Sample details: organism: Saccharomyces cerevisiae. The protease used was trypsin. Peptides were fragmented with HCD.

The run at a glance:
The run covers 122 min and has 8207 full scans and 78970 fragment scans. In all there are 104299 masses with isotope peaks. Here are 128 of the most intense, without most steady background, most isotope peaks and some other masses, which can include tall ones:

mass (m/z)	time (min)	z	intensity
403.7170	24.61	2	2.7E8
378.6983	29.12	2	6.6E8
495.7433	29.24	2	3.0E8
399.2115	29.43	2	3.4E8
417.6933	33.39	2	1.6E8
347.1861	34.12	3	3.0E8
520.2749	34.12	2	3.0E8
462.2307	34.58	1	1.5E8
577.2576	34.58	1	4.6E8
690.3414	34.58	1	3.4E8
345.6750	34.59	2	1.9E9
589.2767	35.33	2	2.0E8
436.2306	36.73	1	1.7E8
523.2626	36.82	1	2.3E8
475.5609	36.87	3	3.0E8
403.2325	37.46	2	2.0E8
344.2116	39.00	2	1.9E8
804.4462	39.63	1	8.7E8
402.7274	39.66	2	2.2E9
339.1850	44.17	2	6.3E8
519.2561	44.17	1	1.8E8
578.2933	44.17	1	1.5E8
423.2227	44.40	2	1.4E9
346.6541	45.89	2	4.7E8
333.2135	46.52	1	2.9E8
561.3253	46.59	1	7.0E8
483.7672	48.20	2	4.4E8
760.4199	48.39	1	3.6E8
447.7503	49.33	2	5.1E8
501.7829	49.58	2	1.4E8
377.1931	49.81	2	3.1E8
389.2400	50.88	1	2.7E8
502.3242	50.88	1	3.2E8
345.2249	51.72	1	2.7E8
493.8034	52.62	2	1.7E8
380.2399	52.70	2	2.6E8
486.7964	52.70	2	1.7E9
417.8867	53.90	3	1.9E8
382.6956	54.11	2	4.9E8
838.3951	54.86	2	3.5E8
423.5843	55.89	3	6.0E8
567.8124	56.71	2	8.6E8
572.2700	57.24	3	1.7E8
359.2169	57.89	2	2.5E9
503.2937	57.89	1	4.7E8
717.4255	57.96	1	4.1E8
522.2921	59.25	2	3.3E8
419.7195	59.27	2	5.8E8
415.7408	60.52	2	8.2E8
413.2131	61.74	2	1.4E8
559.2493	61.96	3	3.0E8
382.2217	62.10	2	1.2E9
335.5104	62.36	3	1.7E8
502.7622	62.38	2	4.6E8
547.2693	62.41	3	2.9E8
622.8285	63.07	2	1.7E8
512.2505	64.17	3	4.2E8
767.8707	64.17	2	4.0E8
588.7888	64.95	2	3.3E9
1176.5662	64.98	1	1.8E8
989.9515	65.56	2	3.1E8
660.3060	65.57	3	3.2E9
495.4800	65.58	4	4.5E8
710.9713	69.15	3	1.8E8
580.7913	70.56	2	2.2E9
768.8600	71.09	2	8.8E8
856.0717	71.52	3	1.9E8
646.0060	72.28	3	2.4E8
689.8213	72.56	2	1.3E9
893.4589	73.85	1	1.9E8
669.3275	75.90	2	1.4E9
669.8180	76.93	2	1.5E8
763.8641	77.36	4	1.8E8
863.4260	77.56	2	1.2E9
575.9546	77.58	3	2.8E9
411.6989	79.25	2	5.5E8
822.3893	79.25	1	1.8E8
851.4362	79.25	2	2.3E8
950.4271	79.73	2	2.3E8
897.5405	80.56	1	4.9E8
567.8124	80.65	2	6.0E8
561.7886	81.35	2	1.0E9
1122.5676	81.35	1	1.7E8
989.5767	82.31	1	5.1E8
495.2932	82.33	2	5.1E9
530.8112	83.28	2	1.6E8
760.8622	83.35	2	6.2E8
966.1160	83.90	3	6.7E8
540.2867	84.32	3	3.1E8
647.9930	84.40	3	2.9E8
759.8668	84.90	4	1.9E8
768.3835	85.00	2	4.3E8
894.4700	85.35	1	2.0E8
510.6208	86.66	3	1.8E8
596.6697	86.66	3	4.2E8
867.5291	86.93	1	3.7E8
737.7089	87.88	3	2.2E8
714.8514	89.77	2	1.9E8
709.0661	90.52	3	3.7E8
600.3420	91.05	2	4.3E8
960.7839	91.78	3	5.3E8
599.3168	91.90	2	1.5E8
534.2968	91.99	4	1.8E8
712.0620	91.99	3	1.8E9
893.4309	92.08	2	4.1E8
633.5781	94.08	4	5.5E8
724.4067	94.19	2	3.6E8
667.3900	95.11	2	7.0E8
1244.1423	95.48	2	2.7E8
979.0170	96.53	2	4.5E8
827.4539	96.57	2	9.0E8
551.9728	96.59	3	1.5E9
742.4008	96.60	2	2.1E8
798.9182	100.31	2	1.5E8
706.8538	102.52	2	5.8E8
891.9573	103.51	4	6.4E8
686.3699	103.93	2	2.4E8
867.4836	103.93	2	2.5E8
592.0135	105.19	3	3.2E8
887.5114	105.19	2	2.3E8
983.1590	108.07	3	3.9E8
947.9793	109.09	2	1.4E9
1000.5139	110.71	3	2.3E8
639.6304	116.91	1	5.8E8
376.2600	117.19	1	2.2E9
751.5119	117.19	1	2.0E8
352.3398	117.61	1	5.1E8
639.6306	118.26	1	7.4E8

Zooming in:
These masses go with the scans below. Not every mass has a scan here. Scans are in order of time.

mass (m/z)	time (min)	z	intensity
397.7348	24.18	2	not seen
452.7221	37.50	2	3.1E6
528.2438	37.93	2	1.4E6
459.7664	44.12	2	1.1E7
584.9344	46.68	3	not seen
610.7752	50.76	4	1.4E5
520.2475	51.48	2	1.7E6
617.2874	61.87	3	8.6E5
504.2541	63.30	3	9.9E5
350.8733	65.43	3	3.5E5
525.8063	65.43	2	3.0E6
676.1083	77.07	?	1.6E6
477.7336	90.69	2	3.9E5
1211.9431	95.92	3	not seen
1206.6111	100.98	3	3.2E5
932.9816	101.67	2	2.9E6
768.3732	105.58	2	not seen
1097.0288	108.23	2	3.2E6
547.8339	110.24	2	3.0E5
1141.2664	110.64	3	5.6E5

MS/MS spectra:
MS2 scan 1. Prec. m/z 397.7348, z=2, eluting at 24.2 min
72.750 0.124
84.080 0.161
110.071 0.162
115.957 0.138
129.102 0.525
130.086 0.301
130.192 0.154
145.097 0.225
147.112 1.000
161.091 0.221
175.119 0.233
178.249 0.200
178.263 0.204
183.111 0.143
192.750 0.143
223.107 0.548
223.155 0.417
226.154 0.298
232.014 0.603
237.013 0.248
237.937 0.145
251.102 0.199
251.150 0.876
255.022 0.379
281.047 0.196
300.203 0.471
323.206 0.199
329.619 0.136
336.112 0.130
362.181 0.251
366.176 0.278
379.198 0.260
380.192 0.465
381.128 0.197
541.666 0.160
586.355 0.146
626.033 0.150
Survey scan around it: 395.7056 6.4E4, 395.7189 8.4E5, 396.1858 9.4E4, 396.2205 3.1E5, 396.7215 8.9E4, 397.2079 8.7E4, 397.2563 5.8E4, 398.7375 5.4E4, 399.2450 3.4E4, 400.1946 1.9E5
Assigned peaks: none made
Peptide: no peptide assigned

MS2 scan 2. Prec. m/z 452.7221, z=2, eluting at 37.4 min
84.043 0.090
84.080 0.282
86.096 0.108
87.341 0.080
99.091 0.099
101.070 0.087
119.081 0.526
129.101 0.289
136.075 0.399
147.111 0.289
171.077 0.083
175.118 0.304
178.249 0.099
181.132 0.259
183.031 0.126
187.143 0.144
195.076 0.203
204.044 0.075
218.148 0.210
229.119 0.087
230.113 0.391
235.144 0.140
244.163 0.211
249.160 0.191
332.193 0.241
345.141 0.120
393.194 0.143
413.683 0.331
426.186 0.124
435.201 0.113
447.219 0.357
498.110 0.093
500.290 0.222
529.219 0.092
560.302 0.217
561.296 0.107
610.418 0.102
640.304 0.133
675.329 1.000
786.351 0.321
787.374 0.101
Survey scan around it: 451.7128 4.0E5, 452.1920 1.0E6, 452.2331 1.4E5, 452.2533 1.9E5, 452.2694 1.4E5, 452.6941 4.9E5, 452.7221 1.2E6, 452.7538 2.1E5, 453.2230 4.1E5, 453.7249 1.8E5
Assigned peaks: 147.111 = y1 +K | 218.148 = y2 +A | 332.193 = y3 +N | 447.219 = y4 +D | 560.302 = y5 +I | 675.329 = y6 +D | 230.113 = b2 +TQ | 345.141 = b3 +D | 129.101 = y1-H2O | 393.194 = y7-H2O^2 | 84.043 = imm Q-NH3 | 84.080 = imm K-NH3 | 86.096 = imm L/I | 101.070 = imm Q
Peptide: TQDIDNAK
Assignment confidence: confident, 99%
Alternative assignments: none

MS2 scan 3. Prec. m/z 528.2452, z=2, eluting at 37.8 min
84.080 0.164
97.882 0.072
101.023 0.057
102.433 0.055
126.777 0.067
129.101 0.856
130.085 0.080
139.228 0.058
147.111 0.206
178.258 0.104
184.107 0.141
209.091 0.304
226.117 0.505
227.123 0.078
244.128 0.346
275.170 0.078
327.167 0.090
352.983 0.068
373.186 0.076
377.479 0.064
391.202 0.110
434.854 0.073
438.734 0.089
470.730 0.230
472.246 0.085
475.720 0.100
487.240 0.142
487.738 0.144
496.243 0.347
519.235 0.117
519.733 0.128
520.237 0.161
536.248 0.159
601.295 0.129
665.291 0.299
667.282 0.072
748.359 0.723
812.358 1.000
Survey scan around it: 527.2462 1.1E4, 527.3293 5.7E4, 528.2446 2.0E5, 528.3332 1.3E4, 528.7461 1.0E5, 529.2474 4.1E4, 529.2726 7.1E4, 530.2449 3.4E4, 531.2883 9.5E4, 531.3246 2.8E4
Assigned peaks: 147.111 = y1 +K | 275.170 = y3 +GA | 536.248 = y5 +NM(+15.99) | 665.291 = y6 +E | 812.358 = y7 +F | 470.730 = y8^2 +K | 244.128 = b2 +DK | 520.237 = b4 +FE | 129.101 = y1-H2O | 130.085 = y1-NH3 | 601.295 = y6-CH4SO | 748.359 = y7-CH4SO | 438.734 = y8-CH4SO^2 | 226.117 = b2-H2O | 373.186 = b3-H2O | 496.243 = precursor-CH4SO^2 | 519.235 = precursor-H2O^2 | 519.733 = precursor-NH3^2 | 84.080 = imm K-NH3
Peptide: DKFENM(+15.99)GAK
Assignment confidence: confident, 99%
Alternative assignments: none

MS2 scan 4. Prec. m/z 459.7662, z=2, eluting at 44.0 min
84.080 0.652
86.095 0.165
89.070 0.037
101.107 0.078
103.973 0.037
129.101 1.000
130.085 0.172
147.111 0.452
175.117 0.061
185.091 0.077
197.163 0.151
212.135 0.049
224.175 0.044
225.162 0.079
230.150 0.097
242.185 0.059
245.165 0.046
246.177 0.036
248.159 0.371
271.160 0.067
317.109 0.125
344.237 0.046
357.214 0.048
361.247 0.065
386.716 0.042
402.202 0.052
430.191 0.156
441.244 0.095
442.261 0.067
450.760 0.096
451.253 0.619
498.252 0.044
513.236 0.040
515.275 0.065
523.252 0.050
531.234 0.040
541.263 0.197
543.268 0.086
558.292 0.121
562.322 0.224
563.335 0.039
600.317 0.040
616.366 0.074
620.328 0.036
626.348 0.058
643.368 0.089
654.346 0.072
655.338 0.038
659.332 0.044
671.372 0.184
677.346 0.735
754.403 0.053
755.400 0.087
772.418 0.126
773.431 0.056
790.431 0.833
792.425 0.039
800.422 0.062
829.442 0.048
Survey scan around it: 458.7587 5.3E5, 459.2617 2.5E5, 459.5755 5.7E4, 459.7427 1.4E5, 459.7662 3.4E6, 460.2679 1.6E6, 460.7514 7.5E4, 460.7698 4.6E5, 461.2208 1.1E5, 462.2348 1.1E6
Assigned peaks: 147.111 = y1 +K | 248.159 = y2 +T | 361.247 = y3 +I | 562.322 = y5 +SN | 677.346 = y6 +D | 790.431 = y7 +L | 242.185 = b2 +KL | 357.214 = b3 +D | 558.292 = b5 +SN | 671.372 = b6 +I | 772.418 = b7 +T | 386.716 = b7^2 | 129.101 = y1-H2O | 130.085 = y1-NH3 | 230.150 = y2-H2O | 659.332 = y6-H2O | 224.175 = b2-H2O | 225.162 = b2-NH3 | 541.263 = b5-NH3 | 654.346 = b6-NH3 | 754.403 = b7-H2O | 755.400 = b7-NH3 | 101.107 = a1 | 450.760 = precursor-H2O^2 | 451.253 = precursor-NH3^2 | 317.109 = int. DSN | 430.191 = int. LDSN | 84.080 = imm K-NH3 | 86.095 = imm L/I
Peptide: KLDSNITK
Assignment confidence: confident, 99%
Alternative assignments: none

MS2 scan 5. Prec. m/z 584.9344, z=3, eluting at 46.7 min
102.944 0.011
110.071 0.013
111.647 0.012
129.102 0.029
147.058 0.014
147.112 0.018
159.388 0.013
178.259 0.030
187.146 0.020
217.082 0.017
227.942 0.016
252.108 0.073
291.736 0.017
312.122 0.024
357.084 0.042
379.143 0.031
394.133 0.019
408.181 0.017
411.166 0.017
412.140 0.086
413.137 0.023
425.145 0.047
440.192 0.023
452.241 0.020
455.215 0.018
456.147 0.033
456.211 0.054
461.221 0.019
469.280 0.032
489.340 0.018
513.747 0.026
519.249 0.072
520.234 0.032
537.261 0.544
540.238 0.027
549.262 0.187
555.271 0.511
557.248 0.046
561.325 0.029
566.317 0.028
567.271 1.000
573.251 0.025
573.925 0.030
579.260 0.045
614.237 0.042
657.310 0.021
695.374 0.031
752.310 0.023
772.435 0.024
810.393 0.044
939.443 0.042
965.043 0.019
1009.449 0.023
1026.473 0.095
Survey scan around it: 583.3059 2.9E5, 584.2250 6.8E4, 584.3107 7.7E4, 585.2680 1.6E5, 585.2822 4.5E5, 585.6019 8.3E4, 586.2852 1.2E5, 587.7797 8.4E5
Assigned peaks: 147.112 = y1 +K | 695.374 = y5 | 810.393 = y6 +D | 939.443 = y7 +E | 1026.473 = y8 +S | 513.747 = y8^2 | 657.310 = y10^2 +C[+71.0371]I | 252.108 = b2 +NH | 440.192 = b4 +TS | 614.237 = b5 +C[+71.0371] | 129.102 = y1-H2O | 461.221 = y7-H2O^2 | 1009.449 = y8-NH3 | 579.260 = precursor-NH3^3 | 110.071 = imm H
Peptide: NHTSC[+71.0371]ISEDEKYQK
Assignment confidence: probable, 90%
Alternative assignments: none

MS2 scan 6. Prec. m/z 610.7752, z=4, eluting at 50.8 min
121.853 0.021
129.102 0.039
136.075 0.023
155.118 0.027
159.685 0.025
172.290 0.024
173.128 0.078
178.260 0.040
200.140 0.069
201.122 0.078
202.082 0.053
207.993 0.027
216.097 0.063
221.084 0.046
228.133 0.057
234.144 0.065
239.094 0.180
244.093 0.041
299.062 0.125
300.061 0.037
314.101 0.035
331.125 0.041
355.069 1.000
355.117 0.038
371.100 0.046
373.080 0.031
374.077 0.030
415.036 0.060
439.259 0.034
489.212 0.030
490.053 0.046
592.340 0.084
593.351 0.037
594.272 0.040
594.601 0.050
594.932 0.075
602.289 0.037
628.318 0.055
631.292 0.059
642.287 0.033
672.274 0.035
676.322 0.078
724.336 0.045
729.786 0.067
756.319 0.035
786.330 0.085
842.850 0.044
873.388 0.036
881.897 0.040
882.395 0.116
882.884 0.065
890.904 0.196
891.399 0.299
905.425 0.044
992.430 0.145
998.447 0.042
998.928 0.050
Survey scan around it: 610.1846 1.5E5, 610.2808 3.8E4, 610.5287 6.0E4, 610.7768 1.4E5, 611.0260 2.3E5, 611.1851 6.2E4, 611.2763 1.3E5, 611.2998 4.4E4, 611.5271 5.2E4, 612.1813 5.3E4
Assigned peaks: 234.144 = y2 +SK | 724.336 = y6 | 672.274 = y11^2 | 729.786 = y12^2 +N(+0.98) | 786.330 = y13^2 +L | 891.399 = y15^2 +PL | 594.601 = y15^3 | 998.928 = y17^2 +SQ | 201.122 = b2 +LS | 129.102 = y1-H2O | 882.395 = y15-H2O^2 | 882.884 = y15-NH3^2 | 173.128 = a2 | 331.125 = int. SNE | 439.259 = int. PLLN(+0.98) | 594.932 = y15^3 isotope
Peptide: LSNESQPLLN(+0.98)HDDHDHSHESK
Assignment confidence: probable, 85%
Alternative assignments: none

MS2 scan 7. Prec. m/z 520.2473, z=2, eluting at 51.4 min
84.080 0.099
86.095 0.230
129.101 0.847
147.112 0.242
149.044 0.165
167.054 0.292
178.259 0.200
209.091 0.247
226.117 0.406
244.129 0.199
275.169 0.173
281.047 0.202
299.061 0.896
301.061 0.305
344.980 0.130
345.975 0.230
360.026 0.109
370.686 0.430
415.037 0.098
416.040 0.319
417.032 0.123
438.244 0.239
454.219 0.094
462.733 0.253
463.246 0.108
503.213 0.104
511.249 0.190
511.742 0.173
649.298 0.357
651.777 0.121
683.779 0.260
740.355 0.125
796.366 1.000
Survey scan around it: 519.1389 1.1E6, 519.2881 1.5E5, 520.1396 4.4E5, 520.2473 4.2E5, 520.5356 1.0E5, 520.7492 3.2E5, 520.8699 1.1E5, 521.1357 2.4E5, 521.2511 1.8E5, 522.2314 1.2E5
Against scan 3, the neutral mass is about 16.00 Da lighter. The peaks in common include scan 3's b2, y1 and y3. Moved by the same mass, divided by the ion's charge: that scan's y6 to 649.298, y7 to 796.366, y8^2 to 462.733.
Assigned peaks: 147.112 = y1 +K | 275.169 = y3 +GA | 649.298 = y6 +ENM | 796.366 = y7 +F | 462.733 = y8^2 +K | 244.129 = b2 +DK | 129.101 = y1-H2O | 454.219 = y8-NH3^2 | 226.117 = b2-H2O | 503.213 = b4-NH3 | 84.080 = imm K-NH3
Peptide: DKFENMGAK
Assignment confidence: confident, 99%
Alternative assignments: none

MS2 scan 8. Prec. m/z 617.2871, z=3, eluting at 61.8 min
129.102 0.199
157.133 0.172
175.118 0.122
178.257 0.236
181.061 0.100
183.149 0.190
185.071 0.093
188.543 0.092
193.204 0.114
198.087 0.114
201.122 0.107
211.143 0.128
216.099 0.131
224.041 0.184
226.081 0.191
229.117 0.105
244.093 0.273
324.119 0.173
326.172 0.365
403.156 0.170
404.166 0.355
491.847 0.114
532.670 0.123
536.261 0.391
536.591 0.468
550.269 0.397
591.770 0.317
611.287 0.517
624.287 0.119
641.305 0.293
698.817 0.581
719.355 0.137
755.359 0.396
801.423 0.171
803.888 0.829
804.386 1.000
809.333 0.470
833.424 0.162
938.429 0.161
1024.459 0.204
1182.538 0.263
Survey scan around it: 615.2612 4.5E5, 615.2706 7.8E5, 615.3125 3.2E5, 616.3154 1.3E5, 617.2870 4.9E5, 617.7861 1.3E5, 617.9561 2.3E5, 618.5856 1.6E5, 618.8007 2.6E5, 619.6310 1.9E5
Assigned peaks: 809.333 = y6 | 1024.459 = y8 +SK | 1182.538 = y10 +SA | 591.770 = y10^2 | 641.305 = y11^2 +V | 698.817 = y12^2 +D | 803.888 = y14^2 +PL | 536.261 = y14^3 | 244.093 = b2 +QD | 755.359 = b7 | 129.102 = y1-H2O | 226.081 = b2-H2O | 324.119 = b3-NH3 | 216.099 = a2 | 611.287 = precursor-H2O^3 | 183.149 = int. PL-CO | 201.122 = int. LD-CO | 211.143 = int. PL | 229.117 = int. LD | 326.172 = int. DPL | 536.591 = y14^3 isotope | 804.386 = y14^2 isotope
Peptide: QDPLDVSASKTEEC[+71.0371]EK
Assignment confidence: probable, 90%
Alternative assignments: none

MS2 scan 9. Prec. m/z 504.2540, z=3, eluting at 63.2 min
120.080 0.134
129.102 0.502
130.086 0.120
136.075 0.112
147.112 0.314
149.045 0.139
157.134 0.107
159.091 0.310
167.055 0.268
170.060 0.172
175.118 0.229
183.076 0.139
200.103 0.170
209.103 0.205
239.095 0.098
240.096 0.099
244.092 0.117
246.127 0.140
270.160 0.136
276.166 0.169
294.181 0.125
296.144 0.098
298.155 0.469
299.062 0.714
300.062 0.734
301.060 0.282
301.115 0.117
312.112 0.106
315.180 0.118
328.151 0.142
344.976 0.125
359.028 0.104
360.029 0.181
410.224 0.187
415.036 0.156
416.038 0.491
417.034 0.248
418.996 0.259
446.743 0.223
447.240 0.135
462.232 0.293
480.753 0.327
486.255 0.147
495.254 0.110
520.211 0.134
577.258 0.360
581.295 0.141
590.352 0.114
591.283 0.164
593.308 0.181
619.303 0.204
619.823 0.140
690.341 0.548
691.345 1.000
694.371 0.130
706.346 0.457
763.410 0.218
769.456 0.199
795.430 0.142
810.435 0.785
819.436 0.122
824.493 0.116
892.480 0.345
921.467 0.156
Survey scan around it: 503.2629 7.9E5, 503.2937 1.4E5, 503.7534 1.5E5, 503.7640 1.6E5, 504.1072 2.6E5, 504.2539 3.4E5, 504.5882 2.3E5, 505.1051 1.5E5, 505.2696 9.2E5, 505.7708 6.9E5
Assigned peaks: 147.112 = y1 +K | 294.181 = y2 +F | 581.295 = y5 +SEA | 694.371 = y6 +L | 795.430 = y7 +T | 892.480 = y8 +P | 446.743 = y8^2 | 706.346 = y12^2 | 129.102 = y1-H2O | 130.086 = y1-NH3 | 246.127 = a2 | 120.080 = imm F
Peptide: VC[+71.0371]HAHPTLSEAFK
Assignment confidence: probable, 90%
Alternative assignments: none

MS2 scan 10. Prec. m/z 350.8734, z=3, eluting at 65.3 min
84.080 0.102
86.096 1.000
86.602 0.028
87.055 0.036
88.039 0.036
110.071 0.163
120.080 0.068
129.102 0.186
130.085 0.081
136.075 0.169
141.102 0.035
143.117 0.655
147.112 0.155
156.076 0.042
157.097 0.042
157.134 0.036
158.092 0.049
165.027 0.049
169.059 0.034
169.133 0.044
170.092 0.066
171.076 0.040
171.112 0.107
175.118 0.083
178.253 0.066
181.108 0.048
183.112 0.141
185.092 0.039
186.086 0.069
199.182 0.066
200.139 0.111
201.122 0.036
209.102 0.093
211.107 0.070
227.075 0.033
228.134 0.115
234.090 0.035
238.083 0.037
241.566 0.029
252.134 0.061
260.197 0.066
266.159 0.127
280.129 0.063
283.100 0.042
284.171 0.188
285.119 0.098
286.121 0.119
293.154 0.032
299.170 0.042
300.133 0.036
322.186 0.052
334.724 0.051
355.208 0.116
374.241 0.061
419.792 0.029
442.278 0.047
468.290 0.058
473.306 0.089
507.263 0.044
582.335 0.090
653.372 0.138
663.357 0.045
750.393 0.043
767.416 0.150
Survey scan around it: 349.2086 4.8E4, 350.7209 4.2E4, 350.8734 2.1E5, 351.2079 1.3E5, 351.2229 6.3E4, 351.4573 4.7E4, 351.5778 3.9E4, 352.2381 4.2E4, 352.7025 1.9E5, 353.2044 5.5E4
Assigned peaks: 147.112 = y1 +K | 284.171 = y2 +H | 355.208 = y3 +A | 468.290 = y4 +L | 582.335 = y5 +N | 653.372 = y6 +A | 767.416 = y7 +N | 171.112 = b2 +GL | 129.102 = y1-H2O | 130.085 = y1-NH3 | 266.159 = y2-H2O | 750.393 = y7-NH3 | 143.117 = a2 | 158.092 = int. NA-CO | 181.108 = int. AH-CO | 186.086 = int. NA | 200.139 = int. IN-CO | 209.102 = int. AH | 228.134 = int. IN | 299.170 = int. INA | 322.186 = int. LAH | 84.080 = imm K-NH3 | 86.096 = imm L/I | 87.055 = imm N | 110.071 = imm H
Peptide: GLINANLAHK
Assignment confidence: confident, 99%
Alternative assignments: none

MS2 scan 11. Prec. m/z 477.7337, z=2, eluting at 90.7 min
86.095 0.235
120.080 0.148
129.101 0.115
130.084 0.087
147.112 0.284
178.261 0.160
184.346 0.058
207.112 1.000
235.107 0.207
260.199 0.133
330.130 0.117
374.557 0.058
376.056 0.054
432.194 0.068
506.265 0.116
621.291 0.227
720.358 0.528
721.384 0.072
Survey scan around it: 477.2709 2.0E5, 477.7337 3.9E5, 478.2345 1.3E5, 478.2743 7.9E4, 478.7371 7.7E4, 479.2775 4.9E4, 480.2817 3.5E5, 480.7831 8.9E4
Assigned peaks: 147.112 = y1 +K | 260.199 = y2 +L | 506.265 = y4 +DM | 621.291 = y5 +D | 720.358 = y6 +V | 235.107 = b2 +SF | 129.101 = y1-H2O | 207.112 = a2 | 330.130 = int. VDD | 86.095 = imm L/I | 120.080 = imm F
Peptide: SFVDDMLK
Assignment confidence: confident, 99%
Alternative assignments: none

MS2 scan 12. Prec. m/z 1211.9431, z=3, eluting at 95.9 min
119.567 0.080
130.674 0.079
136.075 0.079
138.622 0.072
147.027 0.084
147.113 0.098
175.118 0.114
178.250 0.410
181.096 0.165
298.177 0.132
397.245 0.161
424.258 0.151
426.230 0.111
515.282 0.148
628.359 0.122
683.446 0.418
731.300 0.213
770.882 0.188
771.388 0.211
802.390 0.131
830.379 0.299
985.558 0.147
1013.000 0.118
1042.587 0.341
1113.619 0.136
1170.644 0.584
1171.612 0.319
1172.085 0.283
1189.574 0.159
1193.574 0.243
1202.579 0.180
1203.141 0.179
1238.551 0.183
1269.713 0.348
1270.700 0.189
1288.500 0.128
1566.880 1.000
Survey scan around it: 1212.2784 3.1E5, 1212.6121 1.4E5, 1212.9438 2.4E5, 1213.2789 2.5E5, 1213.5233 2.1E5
Assigned peaks: 147.113 = y1 +K | 683.446 = y6 | 985.558 = y9 +SSQ | 1042.587 = y10 +G | 1113.619 = y11 +A | 1170.644 = y12 +G | 1269.713 = y13 +V | 1566.880 = y16 +PTV | 515.282 = b6 | 628.359 = b7 +I | 1238.551 = b12 | 426.230 = b5-H2O | 298.177 = int. VPT | 397.245 = int. VVPT | 136.075 = imm Y
Peptide: VSGSIAIC[+71.0371]GTDYPGSENM[+15.9949]VVPTVVGAGSSQPINVIK
Assignment confidence: probable, 90%
Alternative assignments: none

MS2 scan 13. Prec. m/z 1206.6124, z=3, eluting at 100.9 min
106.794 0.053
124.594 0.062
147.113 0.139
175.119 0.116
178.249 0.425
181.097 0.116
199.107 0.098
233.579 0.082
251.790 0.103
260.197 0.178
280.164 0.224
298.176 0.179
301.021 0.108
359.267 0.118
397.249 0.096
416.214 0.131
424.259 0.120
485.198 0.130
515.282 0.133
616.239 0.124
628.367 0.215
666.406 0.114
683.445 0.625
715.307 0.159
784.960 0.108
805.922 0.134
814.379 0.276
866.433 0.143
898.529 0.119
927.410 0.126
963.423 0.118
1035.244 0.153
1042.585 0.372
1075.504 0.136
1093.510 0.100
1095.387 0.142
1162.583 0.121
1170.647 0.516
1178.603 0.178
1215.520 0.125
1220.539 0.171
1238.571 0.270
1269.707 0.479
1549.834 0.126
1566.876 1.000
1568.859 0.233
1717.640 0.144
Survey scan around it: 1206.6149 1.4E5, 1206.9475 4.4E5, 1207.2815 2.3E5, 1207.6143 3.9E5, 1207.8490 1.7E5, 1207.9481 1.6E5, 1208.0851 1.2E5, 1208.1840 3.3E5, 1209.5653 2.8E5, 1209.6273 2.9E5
Relative to scan 12, this peptide measures about 15.99 Da lighter. Recurring here: that scan's b7, b12, y1, y6, y10, y12, y13 and y16.
Assigned peaks: 147.113 = y1 +K | 260.197 = y2 +I | 359.267 = y3 +V | 683.445 = y6 +PIN | 898.529 = y8 +SQ | 1042.585 = y10 +GS | 1170.647 = y12 +GA | 1269.707 = y13 +V | 1566.876 = y16 +PTV | 515.282 = b6 | 628.367 = b7 +I | 1075.504 = b11 | 1238.571 = b12 +Y | 1549.834 = y16-NH3 | 181.097 = int. PT-H2O | 199.107 = int. PT | 280.164 = int. VPT-H2O | 298.176 = int. VPT | 485.198 = int. PGSEN | 616.239 = int. PGSENM
Peptide: VSGSIAIC[+71.0371]GTDYPGSENMVVPTVVGAGSSQPINVIK
Assignment confidence: probable, 90%
Alternative assignments: none

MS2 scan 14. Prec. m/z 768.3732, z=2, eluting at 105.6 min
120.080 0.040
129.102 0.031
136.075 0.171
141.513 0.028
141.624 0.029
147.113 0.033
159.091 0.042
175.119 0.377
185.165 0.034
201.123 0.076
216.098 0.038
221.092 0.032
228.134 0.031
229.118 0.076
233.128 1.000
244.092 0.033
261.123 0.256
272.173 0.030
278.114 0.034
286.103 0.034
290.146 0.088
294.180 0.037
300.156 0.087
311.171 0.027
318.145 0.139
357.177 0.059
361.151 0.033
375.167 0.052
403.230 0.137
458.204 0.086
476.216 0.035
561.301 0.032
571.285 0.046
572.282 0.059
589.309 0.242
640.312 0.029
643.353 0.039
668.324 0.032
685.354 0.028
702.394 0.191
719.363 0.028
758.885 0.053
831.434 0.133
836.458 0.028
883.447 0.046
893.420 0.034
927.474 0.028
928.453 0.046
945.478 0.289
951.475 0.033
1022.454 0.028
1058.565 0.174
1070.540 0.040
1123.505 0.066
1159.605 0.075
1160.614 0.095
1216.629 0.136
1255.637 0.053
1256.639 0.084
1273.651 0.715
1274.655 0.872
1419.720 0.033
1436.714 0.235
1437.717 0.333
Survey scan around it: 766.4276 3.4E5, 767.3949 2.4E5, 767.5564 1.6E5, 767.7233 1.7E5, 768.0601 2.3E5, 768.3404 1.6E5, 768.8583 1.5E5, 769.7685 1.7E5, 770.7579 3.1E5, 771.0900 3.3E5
Assigned peaks: 147.113 = y1 +K | 294.180 = y2 +F | 893.420 = y7 | 1022.454 = y8 +E | 1123.505 = y9 +T | 229.118 = b2 +DL | 300.156 = b3 +A | 129.102 = y1-H2O | 201.123 = a2 | 120.080 = imm F
Peptide: DLAITEHFADEFK
Assignment confidence: likely, 80%
Alternative assignments: none

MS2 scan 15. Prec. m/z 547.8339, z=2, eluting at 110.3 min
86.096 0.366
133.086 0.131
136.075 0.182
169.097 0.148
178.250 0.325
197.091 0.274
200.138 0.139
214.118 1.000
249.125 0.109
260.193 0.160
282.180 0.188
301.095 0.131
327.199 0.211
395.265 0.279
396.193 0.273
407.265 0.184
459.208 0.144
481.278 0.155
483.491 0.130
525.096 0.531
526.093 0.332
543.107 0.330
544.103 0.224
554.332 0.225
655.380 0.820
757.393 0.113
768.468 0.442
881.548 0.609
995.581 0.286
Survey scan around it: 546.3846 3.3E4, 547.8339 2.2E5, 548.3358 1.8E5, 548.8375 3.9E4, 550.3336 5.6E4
Assigned peaks: 260.193 = y2 +LK | 407.265 = y3 +F | 554.332 = y4 +F | 655.380 = y5 +T | 768.468 = y6 +I | 881.548 = y7 +L | 995.581 = y8 +N | 214.118 = b2 +VN | 327.199 = b3 +L | 197.091 = b2-NH3 | 396.193 = int. TFF | 86.096 = imm L/I
Peptide: VNLITFFLK
Assignment confidence: confident, 99%
Alternative assignments: none

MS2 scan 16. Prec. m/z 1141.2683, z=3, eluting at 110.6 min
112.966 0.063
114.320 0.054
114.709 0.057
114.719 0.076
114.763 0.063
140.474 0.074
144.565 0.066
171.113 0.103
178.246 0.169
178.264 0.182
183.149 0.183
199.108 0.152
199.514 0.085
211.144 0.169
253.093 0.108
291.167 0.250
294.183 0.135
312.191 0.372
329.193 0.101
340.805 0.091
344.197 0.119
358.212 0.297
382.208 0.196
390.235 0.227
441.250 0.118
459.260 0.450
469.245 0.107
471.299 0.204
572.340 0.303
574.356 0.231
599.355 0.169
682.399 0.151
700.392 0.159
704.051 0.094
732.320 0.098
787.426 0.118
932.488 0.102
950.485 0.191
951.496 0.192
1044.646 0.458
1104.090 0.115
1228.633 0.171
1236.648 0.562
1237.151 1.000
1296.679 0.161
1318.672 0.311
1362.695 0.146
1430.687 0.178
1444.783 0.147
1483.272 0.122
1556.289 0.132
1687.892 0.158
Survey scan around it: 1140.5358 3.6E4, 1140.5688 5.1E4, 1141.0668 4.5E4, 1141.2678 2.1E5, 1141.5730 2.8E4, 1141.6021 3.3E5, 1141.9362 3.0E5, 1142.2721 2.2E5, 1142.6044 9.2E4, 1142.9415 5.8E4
Assigned peaks: 291.167 = y3 +GSK | 390.235 = y4 +V | 574.356 = y6 +AL | 1044.646 = y10 | 1236.648 = y23^2 | 199.108 = b2 +TP | 312.191 = b3 +I | 459.260 = b4 +F | 572.340 = b5 +L | 700.392 = b6 +Q | 787.426 = b7 +S | 950.485 = b8 +Y | 294.183 = b3-H2O | 441.250 = b4-H2O | 682.399 = b6-H2O | 932.488 = b8-H2O | 171.113 = a2 | 183.149 = int. PI-CO | 211.144 = int. PI | 253.093 = int. HD | 358.212 = int. PIF | 382.208 = int. PGIN | 471.299 = int. PIFL | 599.355 = int. PIFLQ | 951.496 = b8 isotope | 1237.151 = y23^2 isotope
Peptide: TPIFLQSYPGINSFAVNEFHDPFLLALVGSK
Assignment confidence: probable, 90%
Alternative assignments: none

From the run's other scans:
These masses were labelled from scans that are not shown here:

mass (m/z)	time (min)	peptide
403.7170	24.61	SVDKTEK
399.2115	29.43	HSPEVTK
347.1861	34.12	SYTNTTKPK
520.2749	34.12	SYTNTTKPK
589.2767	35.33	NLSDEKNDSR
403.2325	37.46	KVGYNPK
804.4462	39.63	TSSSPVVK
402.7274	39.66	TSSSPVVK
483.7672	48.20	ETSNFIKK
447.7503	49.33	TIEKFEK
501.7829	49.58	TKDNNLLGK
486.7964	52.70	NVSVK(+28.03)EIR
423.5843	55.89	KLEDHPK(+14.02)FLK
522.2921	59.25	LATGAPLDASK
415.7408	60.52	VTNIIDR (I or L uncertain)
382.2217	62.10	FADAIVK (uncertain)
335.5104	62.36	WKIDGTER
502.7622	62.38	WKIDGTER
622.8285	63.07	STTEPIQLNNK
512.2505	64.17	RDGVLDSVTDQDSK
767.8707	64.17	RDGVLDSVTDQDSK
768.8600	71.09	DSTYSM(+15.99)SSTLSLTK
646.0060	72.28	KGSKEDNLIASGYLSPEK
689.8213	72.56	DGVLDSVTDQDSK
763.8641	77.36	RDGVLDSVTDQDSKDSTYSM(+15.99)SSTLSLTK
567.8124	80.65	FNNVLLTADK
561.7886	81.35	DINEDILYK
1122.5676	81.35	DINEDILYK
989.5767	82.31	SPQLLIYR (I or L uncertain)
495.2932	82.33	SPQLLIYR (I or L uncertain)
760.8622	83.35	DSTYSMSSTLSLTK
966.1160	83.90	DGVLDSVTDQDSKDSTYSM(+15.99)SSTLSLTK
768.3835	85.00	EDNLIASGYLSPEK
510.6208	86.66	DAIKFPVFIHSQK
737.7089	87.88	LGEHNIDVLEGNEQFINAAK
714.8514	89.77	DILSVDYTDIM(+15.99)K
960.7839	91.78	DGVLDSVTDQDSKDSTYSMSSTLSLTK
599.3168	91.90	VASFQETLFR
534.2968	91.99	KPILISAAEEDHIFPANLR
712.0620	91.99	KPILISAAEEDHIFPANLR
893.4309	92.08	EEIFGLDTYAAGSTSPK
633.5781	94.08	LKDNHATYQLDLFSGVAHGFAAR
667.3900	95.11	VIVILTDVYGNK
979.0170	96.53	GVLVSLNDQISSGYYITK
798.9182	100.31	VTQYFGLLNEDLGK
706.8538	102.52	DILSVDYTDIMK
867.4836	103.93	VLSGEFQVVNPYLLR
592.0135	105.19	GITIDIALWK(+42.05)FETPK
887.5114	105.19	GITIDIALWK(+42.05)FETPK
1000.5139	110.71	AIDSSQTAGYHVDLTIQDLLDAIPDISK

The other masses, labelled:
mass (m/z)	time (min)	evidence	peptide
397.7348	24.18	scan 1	unassigned
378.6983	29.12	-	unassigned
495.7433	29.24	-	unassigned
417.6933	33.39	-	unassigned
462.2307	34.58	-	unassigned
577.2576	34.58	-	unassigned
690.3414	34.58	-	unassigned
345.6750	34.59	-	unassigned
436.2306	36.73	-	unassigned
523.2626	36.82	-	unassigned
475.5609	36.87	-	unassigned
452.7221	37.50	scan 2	TQDIDNAK
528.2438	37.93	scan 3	DKFENM(+15.99)GAK
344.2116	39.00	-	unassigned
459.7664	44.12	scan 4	KLDSNITK
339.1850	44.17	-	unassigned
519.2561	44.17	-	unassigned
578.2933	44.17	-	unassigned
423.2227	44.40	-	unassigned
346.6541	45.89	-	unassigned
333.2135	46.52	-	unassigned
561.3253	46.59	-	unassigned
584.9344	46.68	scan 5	NHTSC[+71.0371]ISEDEKYQK
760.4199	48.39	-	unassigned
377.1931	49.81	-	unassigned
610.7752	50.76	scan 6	LSNESQPLLN(+0.98)HDDHDHSHESK
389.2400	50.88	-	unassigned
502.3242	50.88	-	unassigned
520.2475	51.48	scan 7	DKFENMGAK
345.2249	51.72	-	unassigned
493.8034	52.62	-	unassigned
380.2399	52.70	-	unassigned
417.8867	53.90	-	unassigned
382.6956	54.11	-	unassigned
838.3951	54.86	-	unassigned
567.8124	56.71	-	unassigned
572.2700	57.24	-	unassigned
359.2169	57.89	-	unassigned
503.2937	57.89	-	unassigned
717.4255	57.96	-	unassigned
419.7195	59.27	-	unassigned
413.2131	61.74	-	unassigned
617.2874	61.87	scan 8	QDPLDVSASKTEEC[+71.0371]EK
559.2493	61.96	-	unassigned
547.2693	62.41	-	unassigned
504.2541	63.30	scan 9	VC[+71.0371]HAHPTLSEAFK
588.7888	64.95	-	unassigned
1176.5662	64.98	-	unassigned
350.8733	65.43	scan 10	GLINANLAHK
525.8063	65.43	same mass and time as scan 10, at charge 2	GLINANLAHK
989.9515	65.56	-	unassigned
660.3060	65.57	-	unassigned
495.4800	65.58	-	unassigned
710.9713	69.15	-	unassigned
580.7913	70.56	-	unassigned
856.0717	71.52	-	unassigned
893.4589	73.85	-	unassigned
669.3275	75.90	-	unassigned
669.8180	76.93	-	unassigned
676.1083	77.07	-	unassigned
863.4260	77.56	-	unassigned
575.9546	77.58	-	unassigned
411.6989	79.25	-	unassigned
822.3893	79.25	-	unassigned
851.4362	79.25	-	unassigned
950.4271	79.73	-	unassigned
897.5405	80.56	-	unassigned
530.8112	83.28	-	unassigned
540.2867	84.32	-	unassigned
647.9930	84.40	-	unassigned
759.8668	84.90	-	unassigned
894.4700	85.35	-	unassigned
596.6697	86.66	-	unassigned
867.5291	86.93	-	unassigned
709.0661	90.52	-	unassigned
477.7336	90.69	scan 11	SFVDDMLK
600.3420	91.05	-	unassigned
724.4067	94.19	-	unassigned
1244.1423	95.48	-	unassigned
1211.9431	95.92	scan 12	VSGSIAIC[+71.0371]GTDYPGSENM[+15.9949]VVPTVVGAGSSQPINVIK
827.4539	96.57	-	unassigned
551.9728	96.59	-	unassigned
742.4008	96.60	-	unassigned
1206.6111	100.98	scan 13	VSGSIAIC[+71.0371]GTDYPGSENMVVPTVVGAGSSQPINVIK
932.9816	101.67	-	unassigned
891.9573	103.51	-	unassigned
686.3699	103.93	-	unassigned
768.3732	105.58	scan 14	DLAITEHFADEFK (uncertain)
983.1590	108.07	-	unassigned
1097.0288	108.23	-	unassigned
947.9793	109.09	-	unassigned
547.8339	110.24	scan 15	VNLITFFLK
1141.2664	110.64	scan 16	TPIFLQSYPGINSFAVNEFHDPFLLALVGSK
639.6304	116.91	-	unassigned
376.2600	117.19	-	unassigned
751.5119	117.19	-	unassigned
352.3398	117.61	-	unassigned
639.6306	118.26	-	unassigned